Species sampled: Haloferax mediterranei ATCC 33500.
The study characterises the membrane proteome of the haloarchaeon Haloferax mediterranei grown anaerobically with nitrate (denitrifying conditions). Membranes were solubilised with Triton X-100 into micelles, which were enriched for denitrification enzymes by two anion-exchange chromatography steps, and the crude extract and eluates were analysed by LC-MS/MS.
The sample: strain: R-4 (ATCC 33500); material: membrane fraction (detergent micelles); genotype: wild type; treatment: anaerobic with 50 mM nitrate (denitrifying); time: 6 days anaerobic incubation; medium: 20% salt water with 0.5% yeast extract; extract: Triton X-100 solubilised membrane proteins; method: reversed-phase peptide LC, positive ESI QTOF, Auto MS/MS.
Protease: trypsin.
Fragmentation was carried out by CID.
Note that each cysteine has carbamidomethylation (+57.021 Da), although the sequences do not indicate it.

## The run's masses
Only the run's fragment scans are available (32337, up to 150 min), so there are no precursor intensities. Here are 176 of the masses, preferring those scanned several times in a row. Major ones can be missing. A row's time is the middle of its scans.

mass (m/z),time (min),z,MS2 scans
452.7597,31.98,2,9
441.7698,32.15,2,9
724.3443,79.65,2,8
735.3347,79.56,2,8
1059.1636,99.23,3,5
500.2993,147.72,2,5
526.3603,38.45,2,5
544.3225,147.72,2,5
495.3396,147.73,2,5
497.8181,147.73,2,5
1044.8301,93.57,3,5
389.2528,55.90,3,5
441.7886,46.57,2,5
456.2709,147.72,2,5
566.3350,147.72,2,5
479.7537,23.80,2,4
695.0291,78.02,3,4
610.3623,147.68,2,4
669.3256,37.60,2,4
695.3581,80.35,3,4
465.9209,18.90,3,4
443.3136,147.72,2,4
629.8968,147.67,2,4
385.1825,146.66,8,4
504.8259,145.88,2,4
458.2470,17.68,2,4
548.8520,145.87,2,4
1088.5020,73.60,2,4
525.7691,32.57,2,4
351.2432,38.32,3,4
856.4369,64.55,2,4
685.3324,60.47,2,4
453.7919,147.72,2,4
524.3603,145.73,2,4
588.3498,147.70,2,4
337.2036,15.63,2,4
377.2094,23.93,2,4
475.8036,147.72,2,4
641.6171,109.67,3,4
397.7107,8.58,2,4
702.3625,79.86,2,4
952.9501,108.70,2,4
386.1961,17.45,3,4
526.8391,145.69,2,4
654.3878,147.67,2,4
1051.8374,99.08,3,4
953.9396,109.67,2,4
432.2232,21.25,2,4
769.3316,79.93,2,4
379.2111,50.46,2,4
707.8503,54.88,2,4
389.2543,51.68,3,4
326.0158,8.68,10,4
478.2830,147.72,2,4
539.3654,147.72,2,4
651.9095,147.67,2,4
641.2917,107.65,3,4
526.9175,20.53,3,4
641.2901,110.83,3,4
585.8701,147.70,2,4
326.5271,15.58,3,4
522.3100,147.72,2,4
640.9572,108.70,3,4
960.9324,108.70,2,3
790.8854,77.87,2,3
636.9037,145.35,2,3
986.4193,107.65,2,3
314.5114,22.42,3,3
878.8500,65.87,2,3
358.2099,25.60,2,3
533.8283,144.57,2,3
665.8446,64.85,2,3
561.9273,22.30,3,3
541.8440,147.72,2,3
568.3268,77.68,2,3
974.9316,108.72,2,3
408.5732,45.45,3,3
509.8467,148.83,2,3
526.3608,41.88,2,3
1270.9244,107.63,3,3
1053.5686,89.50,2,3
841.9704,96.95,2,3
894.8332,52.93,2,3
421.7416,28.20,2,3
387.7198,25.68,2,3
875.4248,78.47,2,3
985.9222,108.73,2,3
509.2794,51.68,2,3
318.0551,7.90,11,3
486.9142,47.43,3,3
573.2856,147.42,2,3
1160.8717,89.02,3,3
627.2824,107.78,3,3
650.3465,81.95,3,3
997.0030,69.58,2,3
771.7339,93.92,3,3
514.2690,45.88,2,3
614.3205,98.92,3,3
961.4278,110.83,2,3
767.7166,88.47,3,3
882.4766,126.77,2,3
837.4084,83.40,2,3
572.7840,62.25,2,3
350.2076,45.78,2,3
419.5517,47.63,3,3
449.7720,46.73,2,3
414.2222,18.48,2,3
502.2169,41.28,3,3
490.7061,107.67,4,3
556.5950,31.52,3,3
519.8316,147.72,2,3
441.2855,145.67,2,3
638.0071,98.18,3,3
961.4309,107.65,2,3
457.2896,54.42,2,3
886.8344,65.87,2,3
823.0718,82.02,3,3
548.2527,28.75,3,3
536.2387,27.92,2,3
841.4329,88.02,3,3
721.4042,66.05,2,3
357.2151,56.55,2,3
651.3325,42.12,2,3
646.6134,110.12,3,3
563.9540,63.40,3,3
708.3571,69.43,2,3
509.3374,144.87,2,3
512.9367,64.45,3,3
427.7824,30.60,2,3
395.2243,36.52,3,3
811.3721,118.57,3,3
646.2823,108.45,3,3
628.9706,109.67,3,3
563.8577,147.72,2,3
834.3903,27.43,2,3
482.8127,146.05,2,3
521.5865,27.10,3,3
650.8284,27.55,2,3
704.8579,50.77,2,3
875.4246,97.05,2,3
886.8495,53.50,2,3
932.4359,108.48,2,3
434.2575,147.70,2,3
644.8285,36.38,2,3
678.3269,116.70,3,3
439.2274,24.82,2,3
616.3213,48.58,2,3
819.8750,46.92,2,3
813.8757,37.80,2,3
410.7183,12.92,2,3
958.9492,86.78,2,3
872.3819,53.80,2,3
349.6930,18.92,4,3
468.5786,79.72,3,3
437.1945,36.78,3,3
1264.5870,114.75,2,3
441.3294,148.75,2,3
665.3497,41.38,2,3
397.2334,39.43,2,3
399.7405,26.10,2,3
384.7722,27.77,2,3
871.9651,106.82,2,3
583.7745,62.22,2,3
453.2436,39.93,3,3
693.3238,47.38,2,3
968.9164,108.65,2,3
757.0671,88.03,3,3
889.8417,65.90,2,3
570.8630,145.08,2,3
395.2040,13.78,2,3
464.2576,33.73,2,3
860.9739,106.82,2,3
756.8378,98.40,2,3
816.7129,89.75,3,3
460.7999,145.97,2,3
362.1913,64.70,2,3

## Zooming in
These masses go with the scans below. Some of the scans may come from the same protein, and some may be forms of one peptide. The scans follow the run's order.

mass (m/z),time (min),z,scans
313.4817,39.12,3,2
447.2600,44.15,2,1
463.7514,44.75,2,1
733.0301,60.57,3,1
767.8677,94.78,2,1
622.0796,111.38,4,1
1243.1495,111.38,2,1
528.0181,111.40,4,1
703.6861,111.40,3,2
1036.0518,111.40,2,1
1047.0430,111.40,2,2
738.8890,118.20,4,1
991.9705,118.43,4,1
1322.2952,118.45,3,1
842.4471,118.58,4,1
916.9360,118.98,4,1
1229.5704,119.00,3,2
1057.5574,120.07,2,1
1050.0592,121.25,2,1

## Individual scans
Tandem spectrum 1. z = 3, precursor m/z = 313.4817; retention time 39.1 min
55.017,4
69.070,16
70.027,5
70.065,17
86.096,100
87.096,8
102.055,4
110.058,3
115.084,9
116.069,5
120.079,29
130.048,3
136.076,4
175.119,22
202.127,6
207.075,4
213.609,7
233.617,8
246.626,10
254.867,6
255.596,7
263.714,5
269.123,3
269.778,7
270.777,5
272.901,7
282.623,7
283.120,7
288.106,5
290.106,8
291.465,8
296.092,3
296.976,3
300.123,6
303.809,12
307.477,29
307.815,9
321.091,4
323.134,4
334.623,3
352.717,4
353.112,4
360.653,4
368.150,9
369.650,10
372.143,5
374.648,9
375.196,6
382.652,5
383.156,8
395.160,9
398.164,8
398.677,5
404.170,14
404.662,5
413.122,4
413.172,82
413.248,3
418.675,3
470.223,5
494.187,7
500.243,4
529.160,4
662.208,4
First choice: no confident match

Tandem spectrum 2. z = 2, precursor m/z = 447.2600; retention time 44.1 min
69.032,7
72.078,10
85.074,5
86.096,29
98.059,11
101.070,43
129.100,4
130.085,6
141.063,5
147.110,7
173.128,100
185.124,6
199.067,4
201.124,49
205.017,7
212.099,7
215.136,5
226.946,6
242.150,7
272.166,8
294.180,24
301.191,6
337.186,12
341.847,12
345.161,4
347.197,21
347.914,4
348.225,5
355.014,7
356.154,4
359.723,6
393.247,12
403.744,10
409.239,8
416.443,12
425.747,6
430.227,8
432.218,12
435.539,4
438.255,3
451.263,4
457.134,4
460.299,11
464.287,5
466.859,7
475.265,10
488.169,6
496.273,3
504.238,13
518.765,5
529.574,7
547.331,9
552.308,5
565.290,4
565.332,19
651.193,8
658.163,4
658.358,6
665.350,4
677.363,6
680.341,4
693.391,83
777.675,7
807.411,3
First choice: SLQTAVFK
P(correct): 99%
From: Poly(3-hydroxyalkanoate) granule-associated 12 kDa protein (gap12, I3R9Z1)
Annotated peaks:
- immonium V, 72.078
- immonium L/I, 86.096
- immonium Q, 101.070
- y1-NH3+, 130.085
- y1+, 147.110
- a2+, 173.128
- b2+, 201.124
- int LQ, 242.150
- y2+, 294.180
- a3+, 301.191
- y6++, 347.197
- y3+, 393.247
- y7++, 403.744
- b4+, 430.227
- p-H2O++, 438.255
- y4+, 464.287
- y5-H2O+, 547.331
- y5+, 565.332
- y6+, 693.391

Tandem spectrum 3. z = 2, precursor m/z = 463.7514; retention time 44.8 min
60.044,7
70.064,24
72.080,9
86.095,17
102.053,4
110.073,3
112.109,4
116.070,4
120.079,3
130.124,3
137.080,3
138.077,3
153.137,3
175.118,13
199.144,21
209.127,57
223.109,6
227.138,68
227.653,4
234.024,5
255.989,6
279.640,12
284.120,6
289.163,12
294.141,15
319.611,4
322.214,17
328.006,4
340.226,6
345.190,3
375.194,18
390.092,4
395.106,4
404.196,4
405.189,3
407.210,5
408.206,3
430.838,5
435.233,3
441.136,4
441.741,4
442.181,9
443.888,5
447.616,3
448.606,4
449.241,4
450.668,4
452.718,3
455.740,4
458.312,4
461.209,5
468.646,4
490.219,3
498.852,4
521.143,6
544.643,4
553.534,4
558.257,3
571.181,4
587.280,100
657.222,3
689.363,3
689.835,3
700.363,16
First choice: [Delta:H(2)C(2)]-ISIPDAER
P(correct): 85%
From: Poly(3-hydroxyalkanoate) granule-associated 12 kDa protein (gap12, I3R9Z1)
Annotated peaks:
- immonium S, 60.044
- immonium P, 70.064
- immonium L/I, 86.095
- immonium E, 102.053
- y1+, 175.118
- a2+, 199.144
- b2-H2O+, 209.127
- b2+, 227.138
- y5++, 294.141
- b3-H2O+, 322.214
- b3+, 340.226
- y3+, 375.194
- y4+, 490.219
- y5+, 587.280
- y6+, 700.363

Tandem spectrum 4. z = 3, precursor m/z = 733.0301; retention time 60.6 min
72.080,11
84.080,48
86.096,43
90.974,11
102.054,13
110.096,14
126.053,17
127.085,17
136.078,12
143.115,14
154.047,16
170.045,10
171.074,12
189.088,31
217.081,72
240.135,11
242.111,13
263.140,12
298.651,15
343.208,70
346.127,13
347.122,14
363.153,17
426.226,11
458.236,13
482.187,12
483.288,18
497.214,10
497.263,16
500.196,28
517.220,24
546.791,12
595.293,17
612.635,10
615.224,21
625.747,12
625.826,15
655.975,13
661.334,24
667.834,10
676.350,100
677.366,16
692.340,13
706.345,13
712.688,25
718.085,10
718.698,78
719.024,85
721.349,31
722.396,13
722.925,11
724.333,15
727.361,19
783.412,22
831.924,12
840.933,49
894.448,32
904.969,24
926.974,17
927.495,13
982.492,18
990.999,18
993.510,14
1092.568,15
First choice: no confident match

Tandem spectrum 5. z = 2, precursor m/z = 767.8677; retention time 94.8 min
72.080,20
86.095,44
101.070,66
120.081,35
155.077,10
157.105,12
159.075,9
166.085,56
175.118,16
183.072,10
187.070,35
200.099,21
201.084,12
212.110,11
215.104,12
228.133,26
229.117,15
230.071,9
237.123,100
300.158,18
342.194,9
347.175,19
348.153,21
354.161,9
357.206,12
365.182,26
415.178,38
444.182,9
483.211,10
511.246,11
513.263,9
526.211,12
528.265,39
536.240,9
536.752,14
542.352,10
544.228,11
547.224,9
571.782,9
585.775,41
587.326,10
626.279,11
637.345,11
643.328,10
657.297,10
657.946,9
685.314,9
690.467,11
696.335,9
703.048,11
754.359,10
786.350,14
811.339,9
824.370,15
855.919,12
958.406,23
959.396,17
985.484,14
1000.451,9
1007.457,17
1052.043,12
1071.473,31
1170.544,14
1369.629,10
First choice: DALDIEEGDLVQAF
P(correct): 99%
From: Poly(3-hydroxyalkanoate) granule-associated 12 kDa protein (gap12, I3R9Z1)
Annotated peaks:
- immonium V, 72.080
- immonium L/I, 86.095
- immonium Q, 101.070
- immonium F, 120.081
- a2+, 159.075
- y1+, 166.085
- b2+, 187.070
- int QA, 200.099
- int VQ, 228.133
- int LD, 229.117
- y2+, 237.123
- b3+, 300.158
- y3-NH3+, 348.153
- y3+, 365.182
- b4+, 415.178
- b5+, 528.265
- b6+, 657.297
- b7+, 786.350
- b9+, 958.406
- y9+, 1007.457
- b10+, 1071.473
- b11+, 1170.544
- b13+, 1369.629

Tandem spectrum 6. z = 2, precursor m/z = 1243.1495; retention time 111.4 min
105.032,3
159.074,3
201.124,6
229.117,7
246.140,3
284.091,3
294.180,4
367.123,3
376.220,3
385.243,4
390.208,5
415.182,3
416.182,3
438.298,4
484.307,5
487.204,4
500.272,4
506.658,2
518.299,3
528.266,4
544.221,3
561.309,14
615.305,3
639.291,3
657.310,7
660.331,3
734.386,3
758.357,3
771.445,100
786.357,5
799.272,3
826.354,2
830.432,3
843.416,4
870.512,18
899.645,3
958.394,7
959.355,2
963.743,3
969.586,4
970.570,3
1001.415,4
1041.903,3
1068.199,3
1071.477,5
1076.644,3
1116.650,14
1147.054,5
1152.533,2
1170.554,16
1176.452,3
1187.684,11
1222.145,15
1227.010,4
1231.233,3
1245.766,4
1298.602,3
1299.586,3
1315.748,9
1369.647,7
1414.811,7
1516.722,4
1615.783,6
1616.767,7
Relative to scan 5, the neutral mass is about 950.56 Da heavier. The peaks in common include that scan's b4+, b5+, b6+, b7+, b9+, b10+, b11+ and b13+. Moved by the same mass: that scan's y1+ to 1116.650 (y9+ here), y2+ to 1187.684 (y10+ here), y3+ to 1315.748 (y11+ here).
First choice: DALDIEEGDLVQAFVVPIK[Carbamyl]QSR
P(correct): 90%
From: Poly(3-hydroxyalkanoate) granule-associated 12 kDa protein (gap12, I3R9Z1)
Annotated peaks:
- a2+, 159.074
- int LD-CO, 201.124
- int LD, 229.117
- y3+, 390.208
- b4+, 415.182
- int DIEE, 487.204
- a5+, 500.272
- b5+, 528.266
- y4+, 561.309
- b6-H2O+, 639.291
- b6+, 657.310
- a7+, 758.357
- y6+, 771.445
- b7+, 786.357
- y7+, 870.512
- b9+, 958.394
- y8+, 969.586
- b10+, 1071.477
- y9+, 1116.650
- b11-H2O+, 1152.533
- b11+, 1170.554
- y10+, 1187.684
- b12+, 1298.602
- y11+, 1315.748
- b13+, 1369.647
- y12+, 1414.811
- b14+, 1516.722
- b15+, 1615.783

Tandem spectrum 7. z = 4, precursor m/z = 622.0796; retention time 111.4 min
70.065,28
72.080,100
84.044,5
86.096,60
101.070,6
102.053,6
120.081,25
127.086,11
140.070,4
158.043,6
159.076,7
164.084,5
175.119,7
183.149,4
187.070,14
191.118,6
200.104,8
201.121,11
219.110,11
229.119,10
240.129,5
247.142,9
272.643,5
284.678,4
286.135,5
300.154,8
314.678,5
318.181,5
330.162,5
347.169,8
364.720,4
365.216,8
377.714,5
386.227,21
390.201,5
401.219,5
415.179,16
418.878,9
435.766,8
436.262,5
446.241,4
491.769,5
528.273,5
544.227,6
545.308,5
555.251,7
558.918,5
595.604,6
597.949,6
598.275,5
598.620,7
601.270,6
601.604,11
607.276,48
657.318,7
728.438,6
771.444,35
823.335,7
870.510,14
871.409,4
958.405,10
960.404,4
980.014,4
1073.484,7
First choice: DALDIEEGDLVQAFVVPIK[Carbamyl]QSR
P(correct): 40%
From: Poly(3-hydroxyalkanoate) granule-associated 12 kDa protein (gap12, I3R9Z1), if the peptide is right
Annotated peaks:
- immonium P, 70.065
- immonium V, 72.080
- immonium E-H2O, 84.044
- immonium L/I, 86.096
- immonium Q, 101.070
- immonium E, 102.053
- immonium F, 120.081
- a2+, 159.076
- y1+, 175.119
- b2+, 187.070
- int QA, 200.104
- int LD, 229.119
- int FV, 247.142
- y4-NH3++, 272.643
- b3+, 300.154
- int AFV, 318.181
- int QAF, 347.169
- y6-NH3++, 377.714
- y6++, 386.227
- b4+, 415.179
- y7++, 435.766
- int VQAF, 446.241
- b5+, 528.273
- b6+, 657.318
- y6+, 771.444
- y7+, 870.510
- b9+, 958.405

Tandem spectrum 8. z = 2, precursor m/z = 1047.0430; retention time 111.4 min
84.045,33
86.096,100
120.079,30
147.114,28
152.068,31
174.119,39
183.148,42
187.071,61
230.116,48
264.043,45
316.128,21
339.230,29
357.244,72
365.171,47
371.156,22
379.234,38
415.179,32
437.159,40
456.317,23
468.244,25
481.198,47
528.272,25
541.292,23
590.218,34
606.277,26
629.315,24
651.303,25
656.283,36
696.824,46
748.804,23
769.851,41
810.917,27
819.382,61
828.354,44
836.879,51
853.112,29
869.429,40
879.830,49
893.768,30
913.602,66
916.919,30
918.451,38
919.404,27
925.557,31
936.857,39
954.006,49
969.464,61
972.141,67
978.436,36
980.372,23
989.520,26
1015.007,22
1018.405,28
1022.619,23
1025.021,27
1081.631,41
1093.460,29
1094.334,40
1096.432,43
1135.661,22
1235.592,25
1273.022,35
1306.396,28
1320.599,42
Against scan 5, the neutral mass is about 558.35 Da heavier. Recurring here: that scan's b2+, b4+ and b5+.
First choice: DALDIEEGDLVQAFVVPIK with a sodium ion in place of a proton (+21.982 Da) (unlocalised)
P(correct): 90%
From: Poly(3-hydroxyalkanoate) granule-associated 12 kDa protein (gap12, I3R9Z1)
Annotated peaks:
- immonium E-H2O, 84.045
- immonium L/I, 86.096
- immonium F, 120.079
- y1+, 147.114
- b2+, 187.071
- y3+, 357.244
- b4+, 415.179
- y4+, 456.317
- b5+, 528.272
- y17++, 954.006
- b9+, 980.372
- y18++, 989.520
- b10+, 1093.460
- b12+, 1320.599

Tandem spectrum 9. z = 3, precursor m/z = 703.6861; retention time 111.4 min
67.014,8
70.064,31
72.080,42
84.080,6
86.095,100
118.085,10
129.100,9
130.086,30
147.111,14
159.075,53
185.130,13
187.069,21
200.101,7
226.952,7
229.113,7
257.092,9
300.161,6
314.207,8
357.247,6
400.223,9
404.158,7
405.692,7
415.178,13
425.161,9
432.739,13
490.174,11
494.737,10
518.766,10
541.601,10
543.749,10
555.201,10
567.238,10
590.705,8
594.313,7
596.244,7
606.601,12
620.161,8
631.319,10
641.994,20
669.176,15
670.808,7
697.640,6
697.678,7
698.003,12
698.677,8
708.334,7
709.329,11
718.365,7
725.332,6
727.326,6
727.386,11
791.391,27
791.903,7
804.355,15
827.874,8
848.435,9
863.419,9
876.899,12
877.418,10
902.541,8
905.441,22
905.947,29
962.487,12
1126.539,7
First choice: unidentified

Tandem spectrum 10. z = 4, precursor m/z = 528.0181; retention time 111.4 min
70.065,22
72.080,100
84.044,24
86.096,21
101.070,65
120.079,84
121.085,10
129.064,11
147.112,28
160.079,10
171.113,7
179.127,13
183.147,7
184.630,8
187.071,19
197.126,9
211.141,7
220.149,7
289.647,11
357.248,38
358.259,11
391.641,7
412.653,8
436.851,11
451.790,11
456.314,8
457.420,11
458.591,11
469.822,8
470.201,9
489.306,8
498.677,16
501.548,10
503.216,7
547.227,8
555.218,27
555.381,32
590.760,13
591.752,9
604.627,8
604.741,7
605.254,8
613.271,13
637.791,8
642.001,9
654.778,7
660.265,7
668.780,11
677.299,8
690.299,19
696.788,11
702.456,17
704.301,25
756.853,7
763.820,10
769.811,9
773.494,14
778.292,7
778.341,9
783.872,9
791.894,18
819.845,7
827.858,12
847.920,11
First choice: DALDIEEGDLVQAFVVPIK plus a calcium ion in place of two protons (+37.947 Da), site not determined
P(correct): 40%
From: Poly(3-hydroxyalkanoate) granule-associated 12 kDa protein (gap12, I3R9Z1), if the peptide is right
Annotated peaks:
- immonium P, 70.065
- immonium V, 72.080
- immonium E-H2O, 84.044
- immonium L/I, 86.096
- immonium Q, 101.070
- immonium F, 120.079
- y1+, 147.112
- y3++, 179.127
- int PI-CO, 183.147
- b2+, 187.071
- int VP, 197.126
- int PI, 211.141
- y4-NH3++, 220.149
- y3+, 357.248
- y4+, 456.314
- y5+, 555.381
- y6+, 702.456
- y7+, 773.494

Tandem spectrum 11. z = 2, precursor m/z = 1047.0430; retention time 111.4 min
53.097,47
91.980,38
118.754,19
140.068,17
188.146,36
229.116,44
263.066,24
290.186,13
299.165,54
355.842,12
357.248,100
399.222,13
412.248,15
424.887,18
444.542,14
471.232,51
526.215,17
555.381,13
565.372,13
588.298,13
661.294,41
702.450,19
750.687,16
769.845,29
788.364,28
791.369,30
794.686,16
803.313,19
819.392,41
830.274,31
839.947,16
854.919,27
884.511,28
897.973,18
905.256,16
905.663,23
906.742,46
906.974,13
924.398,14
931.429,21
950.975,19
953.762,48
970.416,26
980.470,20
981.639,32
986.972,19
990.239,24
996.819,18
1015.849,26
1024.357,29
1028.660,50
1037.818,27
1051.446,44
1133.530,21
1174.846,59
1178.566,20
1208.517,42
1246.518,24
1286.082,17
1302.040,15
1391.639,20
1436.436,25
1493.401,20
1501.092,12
First choice: DALDIEEGDLVQAFVVPIK with a sodium ion in place of a proton (+21.982 Da); the site is not settled
P(correct): 40%
From: Poly(3-hydroxyalkanoate) granule-associated 12 kDa protein (gap12, I3R9Z1), if the peptide is right
Annotated peaks:
- y3+, 357.248
- y5+, 555.381
- y6+, 702.450
- y15++, 839.947
- y8-NH3+, 884.511

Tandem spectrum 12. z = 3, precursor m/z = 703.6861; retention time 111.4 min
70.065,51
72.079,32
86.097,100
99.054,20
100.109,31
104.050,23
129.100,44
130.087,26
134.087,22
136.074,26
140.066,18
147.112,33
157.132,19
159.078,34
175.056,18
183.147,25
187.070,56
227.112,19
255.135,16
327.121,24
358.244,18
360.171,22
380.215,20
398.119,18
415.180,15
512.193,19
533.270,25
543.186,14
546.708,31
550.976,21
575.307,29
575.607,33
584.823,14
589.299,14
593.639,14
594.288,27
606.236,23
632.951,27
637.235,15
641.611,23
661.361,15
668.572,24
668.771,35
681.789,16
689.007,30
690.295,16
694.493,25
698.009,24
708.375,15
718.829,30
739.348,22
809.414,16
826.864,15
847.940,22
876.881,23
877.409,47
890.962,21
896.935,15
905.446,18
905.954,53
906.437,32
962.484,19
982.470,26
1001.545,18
First choice: unassigned

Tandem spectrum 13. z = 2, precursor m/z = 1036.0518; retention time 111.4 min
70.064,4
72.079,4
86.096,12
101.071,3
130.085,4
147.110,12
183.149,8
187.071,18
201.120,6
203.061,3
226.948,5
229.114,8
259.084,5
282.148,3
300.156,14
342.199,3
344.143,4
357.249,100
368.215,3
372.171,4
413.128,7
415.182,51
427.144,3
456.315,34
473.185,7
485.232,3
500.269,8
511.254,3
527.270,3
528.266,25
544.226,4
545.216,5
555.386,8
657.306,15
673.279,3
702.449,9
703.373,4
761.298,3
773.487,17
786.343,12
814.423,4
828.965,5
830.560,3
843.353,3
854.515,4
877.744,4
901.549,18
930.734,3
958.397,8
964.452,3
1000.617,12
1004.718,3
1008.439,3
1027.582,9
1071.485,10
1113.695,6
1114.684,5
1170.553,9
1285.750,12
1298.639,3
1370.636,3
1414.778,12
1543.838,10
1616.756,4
Compared with scan 8, the neutral mass is about 21.98 Da lighter. Recurring here: that scan's b2+, b4+, b5+, y1+, y3+ and y4+. Moved by the same mass: scan 8's b9+ to 958.397, b10+ to 1071.485.
First choice: DALDIEEGDLVQAFVVPIK
P(correct): 99%
From: Poly(3-hydroxyalkanoate) granule-associated 12 kDa protein (gap12, I3R9Z1)
Annotated peaks:
- immonium P, 70.064
- immonium V, 72.079
- immonium L/I, 86.096
- immonium Q, 101.071
- y1-NH3+, 130.085
- y1+, 147.110
- b2+, 187.071
- b3-H2O+, 282.148
- b3+, 300.156
- int LDI, 342.199
- y3+, 357.249
- b4+, 415.182
- y4+, 456.315
- a5+, 500.269
- b5+, 528.266
- y5+, 555.386
- b6+, 657.306
- y6+, 702.449
- y7+, 773.487
- b7+, 786.343
- y15++, 828.965
- y8+, 901.549
- b9+, 958.397
- y9+, 1000.617
- b10+, 1071.485
- y10+, 1113.695
- b11+, 1170.553
- y12+, 1285.750
- y13+, 1414.778
- y14+, 1543.838

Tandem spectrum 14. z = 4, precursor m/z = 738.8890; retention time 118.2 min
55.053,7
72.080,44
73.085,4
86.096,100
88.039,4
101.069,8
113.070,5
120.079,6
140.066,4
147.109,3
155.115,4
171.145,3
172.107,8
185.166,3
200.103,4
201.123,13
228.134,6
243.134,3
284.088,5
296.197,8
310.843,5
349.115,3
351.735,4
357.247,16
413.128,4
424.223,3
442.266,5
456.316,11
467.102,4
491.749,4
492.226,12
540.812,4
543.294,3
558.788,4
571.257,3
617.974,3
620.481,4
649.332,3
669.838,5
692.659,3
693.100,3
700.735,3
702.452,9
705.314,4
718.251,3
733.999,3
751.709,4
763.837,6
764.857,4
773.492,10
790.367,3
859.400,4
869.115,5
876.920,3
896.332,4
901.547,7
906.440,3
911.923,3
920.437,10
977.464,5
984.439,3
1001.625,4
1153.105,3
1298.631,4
Relative to scan 13, the neutral mass is about 881.44 Da heavier. Recurring here: that scan's y3+, y4+, y6+, y7+ and y8+.
First choice: ISIPDAERDALDIEEGDLVQAFVVPIK
P(correct): 90%
From: Poly(3-hydroxyalkanoate) granule-associated 12 kDa protein (gap12, I3R9Z1)
Annotated peaks:
- immonium V, 72.080
- immonium V iso1, 73.085
- immonium L/I, 86.096
- immonium D, 88.039
- immonium Q, 101.069
- immonium F, 120.079
- int QA-CO, 172.107
- int QA, 200.103
- b2+, 201.123
- int VQ, 228.134
- int IE, 243.134
- b3-H2O+, 296.197
- y6++, 351.735
- y3+, 357.247
- y4+, 456.316
- y6+, 702.452
- y7+, 773.492
- y8+, 901.547
- b17-NH3++, 911.923
- b17++, 920.437

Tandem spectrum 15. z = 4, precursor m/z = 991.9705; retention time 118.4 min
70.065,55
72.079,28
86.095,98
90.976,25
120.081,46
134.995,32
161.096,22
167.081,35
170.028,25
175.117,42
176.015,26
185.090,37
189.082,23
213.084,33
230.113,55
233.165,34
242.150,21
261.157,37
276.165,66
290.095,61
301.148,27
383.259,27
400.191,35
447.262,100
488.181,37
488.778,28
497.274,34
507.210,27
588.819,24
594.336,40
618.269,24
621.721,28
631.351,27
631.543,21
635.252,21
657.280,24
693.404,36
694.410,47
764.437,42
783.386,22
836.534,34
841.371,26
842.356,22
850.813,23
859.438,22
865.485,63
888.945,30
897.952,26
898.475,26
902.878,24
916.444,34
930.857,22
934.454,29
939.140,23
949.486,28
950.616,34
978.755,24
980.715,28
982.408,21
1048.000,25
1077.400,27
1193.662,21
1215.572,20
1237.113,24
First choice: LFEQLMTAGTGVSDSPSMGDFPDLGSMSLQTAVFK[Carbamyl]TR
P(correct): 40%
From: Poly(3-hydroxyalkanoate) granule-associated 12 kDa protein (gap12, I3R9Z1), if the peptide is right
Annotated peaks:
- immonium P, 70.065
- immonium V, 72.079
- immonium L/I, 86.095
- immonium F, 120.081
- int SP-H2O, 167.081
- y1+, 175.117
- int SP, 185.090
- int PD, 213.084
- int QT, 230.113
- a2+, 233.165
- int QL, 242.150
- b2+, 261.157
- y2+, 276.165
- int SDS, 290.095
- int QTA, 301.148
- y3+, 447.262
- int PSMGD, 488.181
- y8++, 497.274
- y10-NH3++, 588.819
- y4+, 594.336
- b5+, 631.351
- y5+, 693.404
- y6+, 764.437
- y7+, 865.485
- y16-NH3++, 888.945
- b8-H2O+, 916.444
- b8+, 934.454
- y19-H2O++, 1048.000
- y10+, 1193.662

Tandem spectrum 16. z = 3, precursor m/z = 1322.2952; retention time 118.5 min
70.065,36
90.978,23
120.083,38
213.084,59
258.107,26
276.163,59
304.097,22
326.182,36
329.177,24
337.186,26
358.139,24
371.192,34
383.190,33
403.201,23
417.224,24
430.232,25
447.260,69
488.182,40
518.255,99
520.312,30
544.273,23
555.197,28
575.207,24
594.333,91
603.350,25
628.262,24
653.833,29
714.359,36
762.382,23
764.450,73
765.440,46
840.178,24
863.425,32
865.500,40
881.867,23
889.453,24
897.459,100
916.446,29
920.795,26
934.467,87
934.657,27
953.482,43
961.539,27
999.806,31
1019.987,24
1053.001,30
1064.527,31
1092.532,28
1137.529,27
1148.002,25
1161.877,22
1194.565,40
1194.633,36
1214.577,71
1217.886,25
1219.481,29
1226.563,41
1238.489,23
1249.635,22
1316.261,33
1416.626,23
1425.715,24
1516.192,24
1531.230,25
First choice: LFEQLMTAGTGVSDSPSMGDFPDLGSMSLQTAVFK[Carbamyl]TR
P(correct): 40%
From: Poly(3-hydroxyalkanoate) granule-associated 12 kDa protein (gap12, I3R9Z1), if the peptide is right
Annotated peaks:
- immonium P, 70.065
- immonium F, 120.083
- int PD, 213.084
- int EQ, 258.107
- y2+, 276.163
- int MGD, 304.097
- int EQL, 371.192
- int PDLG, 383.190
- y3-NH3+, 430.232
- y3+, 447.260
- b4+, 518.255
- y4+, 594.333
- y11-H2O++, 653.833
- b6+, 762.382
- y6+, 764.450
- b7+, 863.425
- y7+, 865.500
- y16++, 897.459
- b8-H2O+, 916.446
- b8+, 934.467
- y18-NH3++, 1019.987
- b10+, 1092.532
- y22++, 1214.577
- p-H2O+++, 1316.261
- y29++, 1516.192

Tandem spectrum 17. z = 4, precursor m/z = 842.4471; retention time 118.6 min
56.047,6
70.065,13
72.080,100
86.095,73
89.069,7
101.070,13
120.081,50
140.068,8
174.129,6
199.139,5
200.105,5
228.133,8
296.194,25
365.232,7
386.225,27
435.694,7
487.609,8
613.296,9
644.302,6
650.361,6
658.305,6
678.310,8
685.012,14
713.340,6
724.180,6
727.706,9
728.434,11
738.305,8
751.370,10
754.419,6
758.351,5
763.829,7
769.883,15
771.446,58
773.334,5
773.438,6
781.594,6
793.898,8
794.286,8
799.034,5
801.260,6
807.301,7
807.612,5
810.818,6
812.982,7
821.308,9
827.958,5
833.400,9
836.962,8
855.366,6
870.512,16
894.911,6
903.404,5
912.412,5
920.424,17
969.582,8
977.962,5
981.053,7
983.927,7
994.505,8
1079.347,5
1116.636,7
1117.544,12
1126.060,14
First choice: ISIPDAERDALDIEEGDLVQAFVVPIK[Carbamyl]QSR
P(correct): 40%
From: Poly(3-hydroxyalkanoate) granule-associated 12 kDa protein (gap12, I3R9Z1), if the peptide is right
Annotated peaks:
- immonium P, 70.065
- immonium V, 72.080
- immonium L/I, 86.095
- immonium Q, 101.070
- immonium F, 120.081
- int VQ, 228.133
- b3-H2O+, 296.194
- y6++, 386.225
- y6-NH3+, 754.419
- b14++, 769.883
- y6+, 771.446
- y7+, 870.512
- b17++, 920.424
- y8+, 969.582
- y9+, 1116.636
- b21-NH3++, 1117.544
- b21++, 1126.060

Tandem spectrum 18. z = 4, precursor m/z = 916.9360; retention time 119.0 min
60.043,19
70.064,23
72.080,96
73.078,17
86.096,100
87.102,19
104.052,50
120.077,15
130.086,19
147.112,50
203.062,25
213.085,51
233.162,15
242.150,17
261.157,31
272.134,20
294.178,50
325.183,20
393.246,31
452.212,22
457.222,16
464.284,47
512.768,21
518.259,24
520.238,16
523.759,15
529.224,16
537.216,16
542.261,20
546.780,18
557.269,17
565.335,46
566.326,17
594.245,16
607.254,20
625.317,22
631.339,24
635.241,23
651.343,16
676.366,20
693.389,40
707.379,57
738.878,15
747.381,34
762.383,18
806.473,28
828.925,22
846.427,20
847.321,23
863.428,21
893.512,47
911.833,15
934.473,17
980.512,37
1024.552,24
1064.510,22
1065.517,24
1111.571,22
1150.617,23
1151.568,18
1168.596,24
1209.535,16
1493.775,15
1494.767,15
Against scan 2, this peptide measures about 2771.21 Da heavier. Recurring here: that scan's y1+, y2+, y3+, y4+, y5+ and y6+.
First choice: LFEQLMTAGTGVSDSPSMGDFPDLGSMSLQTAVFK
P(correct): 99%
From: Poly(3-hydroxyalkanoate) granule-associated 12 kDa protein (gap12, I3R9Z1)
Annotated peaks:
- immonium S, 60.043
- immonium P, 70.064
- immonium V, 72.080
- immonium L/I, 86.096
- immonium M, 104.052
- immonium F, 120.077
- y1-NH3+, 130.086
- y1+, 147.112
- int PD, 213.085
- a2+, 233.162
- int QL, 242.150
- b2+, 261.157
- y2+, 294.178
- y3+, 393.246
- y4+, 464.284
- y9++, 512.768
- b4+, 518.259
- y5+, 565.335
- b5+, 631.339
- int PSMGDF, 635.241
- y6-NH3+, 676.366
- y6+, 693.389
- y14-NH3++, 738.878
- y14++, 747.381
- b6+, 762.383
- y7+, 806.473
- b7+, 863.428
- y8+, 893.512
- b8+, 934.473
- y9+, 1024.552
- y20++, 1064.510
- y10+, 1111.571
- y11-NH3+, 1151.568
- y11+, 1168.596
- y14+, 1493.775
- y14+ iso1, 1494.767

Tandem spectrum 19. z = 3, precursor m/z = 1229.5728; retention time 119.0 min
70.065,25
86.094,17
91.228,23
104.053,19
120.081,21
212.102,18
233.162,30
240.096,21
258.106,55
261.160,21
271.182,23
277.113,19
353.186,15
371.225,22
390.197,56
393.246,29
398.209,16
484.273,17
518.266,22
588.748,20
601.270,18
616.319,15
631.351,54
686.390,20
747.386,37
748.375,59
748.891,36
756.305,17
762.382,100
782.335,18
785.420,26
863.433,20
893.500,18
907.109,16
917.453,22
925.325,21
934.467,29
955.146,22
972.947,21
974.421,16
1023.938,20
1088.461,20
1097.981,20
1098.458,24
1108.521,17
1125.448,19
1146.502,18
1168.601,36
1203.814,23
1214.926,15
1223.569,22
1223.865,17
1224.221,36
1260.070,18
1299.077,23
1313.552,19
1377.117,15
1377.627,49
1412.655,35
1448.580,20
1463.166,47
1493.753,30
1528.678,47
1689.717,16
First choice: LFEQLMTAGTGVSDSPSMGDFPDLGSMSLQTAVFK with a sodium ion in place of a proton (+21.982 Da); the site is not settled
P(correct): 40%
From: Poly(3-hydroxyalkanoate) granule-associated 12 kDa protein (gap12, I3R9Z1), if the peptide is right
Annotated peaks:
- immonium P, 70.065
- immonium L/I, 86.094
- immonium M, 104.053
- immonium F, 120.081
- a2+, 233.162
- int EQ-H2O, 240.096
- int EQ, 258.106
- b2+, 261.160
- b3+, 390.197
- y3+, 393.246
- b4+, 518.266
- b5+, 631.351
- y14++, 747.386
- b6+, 762.382
- b7+, 863.433
- y8+, 893.500
- b8-NH3+, 917.453
- b8+, 934.467
- y11+, 1168.601
- p-H2O+++, 1223.569
- y27++, 1377.117
- y27++ iso1, 1377.627
- y28++, 1412.655
- y29++, 1463.166
- y14+, 1493.753
- y30++, 1528.678

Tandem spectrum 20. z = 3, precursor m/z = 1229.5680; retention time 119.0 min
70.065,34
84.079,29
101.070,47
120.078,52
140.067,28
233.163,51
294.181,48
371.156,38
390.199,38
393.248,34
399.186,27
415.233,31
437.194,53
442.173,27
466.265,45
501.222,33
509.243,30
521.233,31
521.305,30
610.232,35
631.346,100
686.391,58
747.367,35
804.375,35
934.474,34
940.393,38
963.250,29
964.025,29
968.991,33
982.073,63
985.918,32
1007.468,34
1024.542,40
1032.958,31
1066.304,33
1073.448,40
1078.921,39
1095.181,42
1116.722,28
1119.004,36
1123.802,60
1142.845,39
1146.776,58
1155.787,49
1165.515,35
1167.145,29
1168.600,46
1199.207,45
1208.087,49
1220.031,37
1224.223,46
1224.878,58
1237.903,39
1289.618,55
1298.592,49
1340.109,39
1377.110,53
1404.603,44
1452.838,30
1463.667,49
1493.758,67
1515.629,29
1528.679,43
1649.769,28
First choice: LFEQLMTAGTGVSDSPSMGDFPDLGSMSLQTAVFK + a sodium ion in place of a proton (+21.982 Da) (site open)
P(correct): 40%
From: Poly(3-hydroxyalkanoate) granule-associated 12 kDa protein (gap12, I3R9Z1), if the peptide is right
Annotated peaks:
- immonium P, 70.065
- immonium K-NH3, 84.079
- immonium Q, 101.070
- immonium F, 120.078
- a2+, 233.163
- y2+, 294.181
- b3+, 390.199
- y3+, 393.248
- b4-NH3+, 501.222
- b5+, 631.346
- b8+, 934.474
- y9+, 1024.542
- y21++, 1119.004
- y33+++, 1142.845
- y11+, 1168.600
- y23++, 1220.031
- y26-NH3++, 1340.109
- y27++, 1377.110
- y14+, 1493.758
- y30++, 1528.679

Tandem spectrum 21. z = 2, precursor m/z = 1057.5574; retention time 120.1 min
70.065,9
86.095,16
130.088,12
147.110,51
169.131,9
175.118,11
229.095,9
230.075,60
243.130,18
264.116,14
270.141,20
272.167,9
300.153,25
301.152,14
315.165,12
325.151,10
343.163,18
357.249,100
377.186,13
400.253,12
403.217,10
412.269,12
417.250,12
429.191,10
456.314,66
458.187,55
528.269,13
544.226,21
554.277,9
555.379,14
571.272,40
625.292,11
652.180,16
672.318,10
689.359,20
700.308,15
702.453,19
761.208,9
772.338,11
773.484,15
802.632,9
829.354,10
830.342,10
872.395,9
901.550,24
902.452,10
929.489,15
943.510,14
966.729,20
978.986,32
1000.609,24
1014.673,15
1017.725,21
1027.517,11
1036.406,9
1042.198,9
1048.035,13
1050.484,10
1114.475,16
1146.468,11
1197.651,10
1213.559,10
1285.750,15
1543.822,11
Relative to scan 13, this peptide measures about 43.01 Da heavier. Recurring here: that scan's y4+, y5+, y6+, y7+, y8+, y9+, y12+ and y14+. Moved by the same mass: that scan's b2+ to 230.075, b3+ to 343.163, b4+ to 458.187, b5+ to 571.272, b6+ to 700.308.
First choice: [Carbamyl]-DALDIEEGDLVQAFVVPIK
P(correct): 90%
From: Poly(3-hydroxyalkanoate) granule-associated 12 kDa protein (gap12, I3R9Z1)
Annotated peaks:
- immonium P, 70.065
- immonium L/I, 86.095
- y1-NH3+, 130.088
- y1+, 147.110
- b2+, 230.075
- int IE, 243.130
- int ALD, 300.153
- a3+, 315.165
- b3-H2O+, 325.151
- b3+, 343.163
- y3+, 357.249
- int AFVV, 417.250
- y4+, 456.314
- b4+, 458.187
- y5+, 555.379
- b5+, 571.272
- a6+, 672.318
- b6+, 700.308
- y6+, 702.453
- y7+, 773.484
- b7+, 829.354
- y8+, 901.550
- y9+, 1000.609
- b10+, 1114.475
- b11+, 1213.559
- y12+, 1285.750
- y14+, 1543.822

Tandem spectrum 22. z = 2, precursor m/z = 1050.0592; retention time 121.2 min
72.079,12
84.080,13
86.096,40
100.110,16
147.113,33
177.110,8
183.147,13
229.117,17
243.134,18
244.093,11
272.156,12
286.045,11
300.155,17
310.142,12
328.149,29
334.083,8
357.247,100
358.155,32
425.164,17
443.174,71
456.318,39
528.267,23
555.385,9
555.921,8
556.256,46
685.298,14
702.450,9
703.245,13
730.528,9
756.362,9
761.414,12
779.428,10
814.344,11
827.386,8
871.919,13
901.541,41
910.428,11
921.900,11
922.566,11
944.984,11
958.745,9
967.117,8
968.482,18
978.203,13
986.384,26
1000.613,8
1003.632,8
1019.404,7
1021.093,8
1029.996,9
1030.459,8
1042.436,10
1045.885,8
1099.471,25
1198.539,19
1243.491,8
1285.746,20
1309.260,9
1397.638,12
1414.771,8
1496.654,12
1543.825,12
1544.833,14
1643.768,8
Compared with scan 13, the neutral mass is about 28.01 Da heavier. Shared peaks include scan 13's y4+, y5+, y6+, y8+, y9+, y12+, y13+ and y14+. Shifted by that mass: that scan's b7+ to 814.344.
First choice: [Formyl]-DALDIEEGDLVQAFVVPIK
P(correct): 80%
From: Poly(3-hydroxyalkanoate) granule-associated 12 kDa protein (gap12, I3R9Z1), if the peptide is right
Annotated peaks:
- immonium V, 72.079
- immonium K-NH3, 84.080
- immonium L/I, 86.096
- y1+, 147.113
- int LD, 229.117
- int IE, 243.134
- a3+, 300.155
- b3-H2O+, 310.142
- b3+, 328.149
- y3+, 357.247
- int DIE, 358.155
- b4-H2O+, 425.164
- b4+, 443.174
- y4+, 456.318
- a5+, 528.267
- y5+, 555.385
- b5+, 556.256
- b6+, 685.298
- y6+, 702.450
- b7+, 814.344
- y8+, 901.541
- b9+, 986.384
- y9+, 1000.613
- b10+, 1099.471
- b11+, 1198.539
- y12+, 1285.746
- b13+, 1397.638
- y13+, 1414.771
- y14+, 1543.825
- y14+ iso1, 1544.833
- b15+, 1643.768

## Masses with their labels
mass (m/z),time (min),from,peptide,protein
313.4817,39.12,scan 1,not assigned,-
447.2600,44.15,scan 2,SLQTAVFK,gap12
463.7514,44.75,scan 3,[Delta:H(2)C(2)]-ISIPDAER,gap12
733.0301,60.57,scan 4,not assigned,-
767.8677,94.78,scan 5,DALDIEEGDLVQAF,gap12
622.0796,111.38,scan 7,DALDIEEGDLVQAFVVPIK[Carbamyl]QSR (only a guess),"gap12, if the peptide is right"
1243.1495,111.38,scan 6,DALDIEEGDLVQAFVVPIK[Carbamyl]QSR,gap12
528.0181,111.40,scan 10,"DALDIEEGDLVQAFVVPIK, carrying a calcium ion in place of two protons (+37.947 Da) at an undetermined site (only a guess)","gap12, if the peptide is right"
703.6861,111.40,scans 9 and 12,not assigned,-
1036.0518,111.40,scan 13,DALDIEEGDLVQAFVVPIK,gap12
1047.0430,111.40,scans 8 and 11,"DALDIEEGDLVQAFVVPIK plus a sodium ion in place of a proton (+21.982 Da), site not determined",gap12
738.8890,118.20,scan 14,ISIPDAERDALDIEEGDLVQAFVVPIK,gap12
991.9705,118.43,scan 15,LFEQLMTAGTGVSDSPSMGDFPDLGSMSLQTAVFK[Carbamyl]TR (only a guess),"gap12, if the peptide is right"
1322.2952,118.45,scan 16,LFEQLMTAGTGVSDSPSMGDFPDLGSMSLQTAVFK[Carbamyl]TR (only a guess),"gap12, if the peptide is right"
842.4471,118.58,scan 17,ISIPDAERDALDIEEGDLVQAFVVPIK[Carbamyl]QSR (only a guess),"gap12, if the peptide is right"
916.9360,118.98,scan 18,LFEQLMTAGTGVSDSPSMGDFPDLGSMSLQTAVFK,gap12
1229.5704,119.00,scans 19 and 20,"LFEQLMTAGTGVSDSPSMGDFPDLGSMSLQTAVFK, carrying a sodium ion in place of a proton (+21.982 Da) at an undetermined site (only a guess)","gap12, if the peptide is right"
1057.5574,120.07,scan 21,[Carbamyl]-DALDIEEGDLVQAFVVPIK,gap12
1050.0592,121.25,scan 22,[Formyl]-DALDIEEGDLVQAFVVPIK (uncertain),"gap12, if the peptide is right"

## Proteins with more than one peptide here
- Scans 2, 3, 5, 6, 8, 13, 14, 18 and 21: 7 peptides of Poly(3-hydroxyalkanoate) granule-associated 12 kDa protein (gap12, I3R9Z1). These scans cover residues 33-67 and 76-105 of its 110 residues. Scans 7, 10, 11, 15, 16, 17, 19, 20 and 22 may belong here too.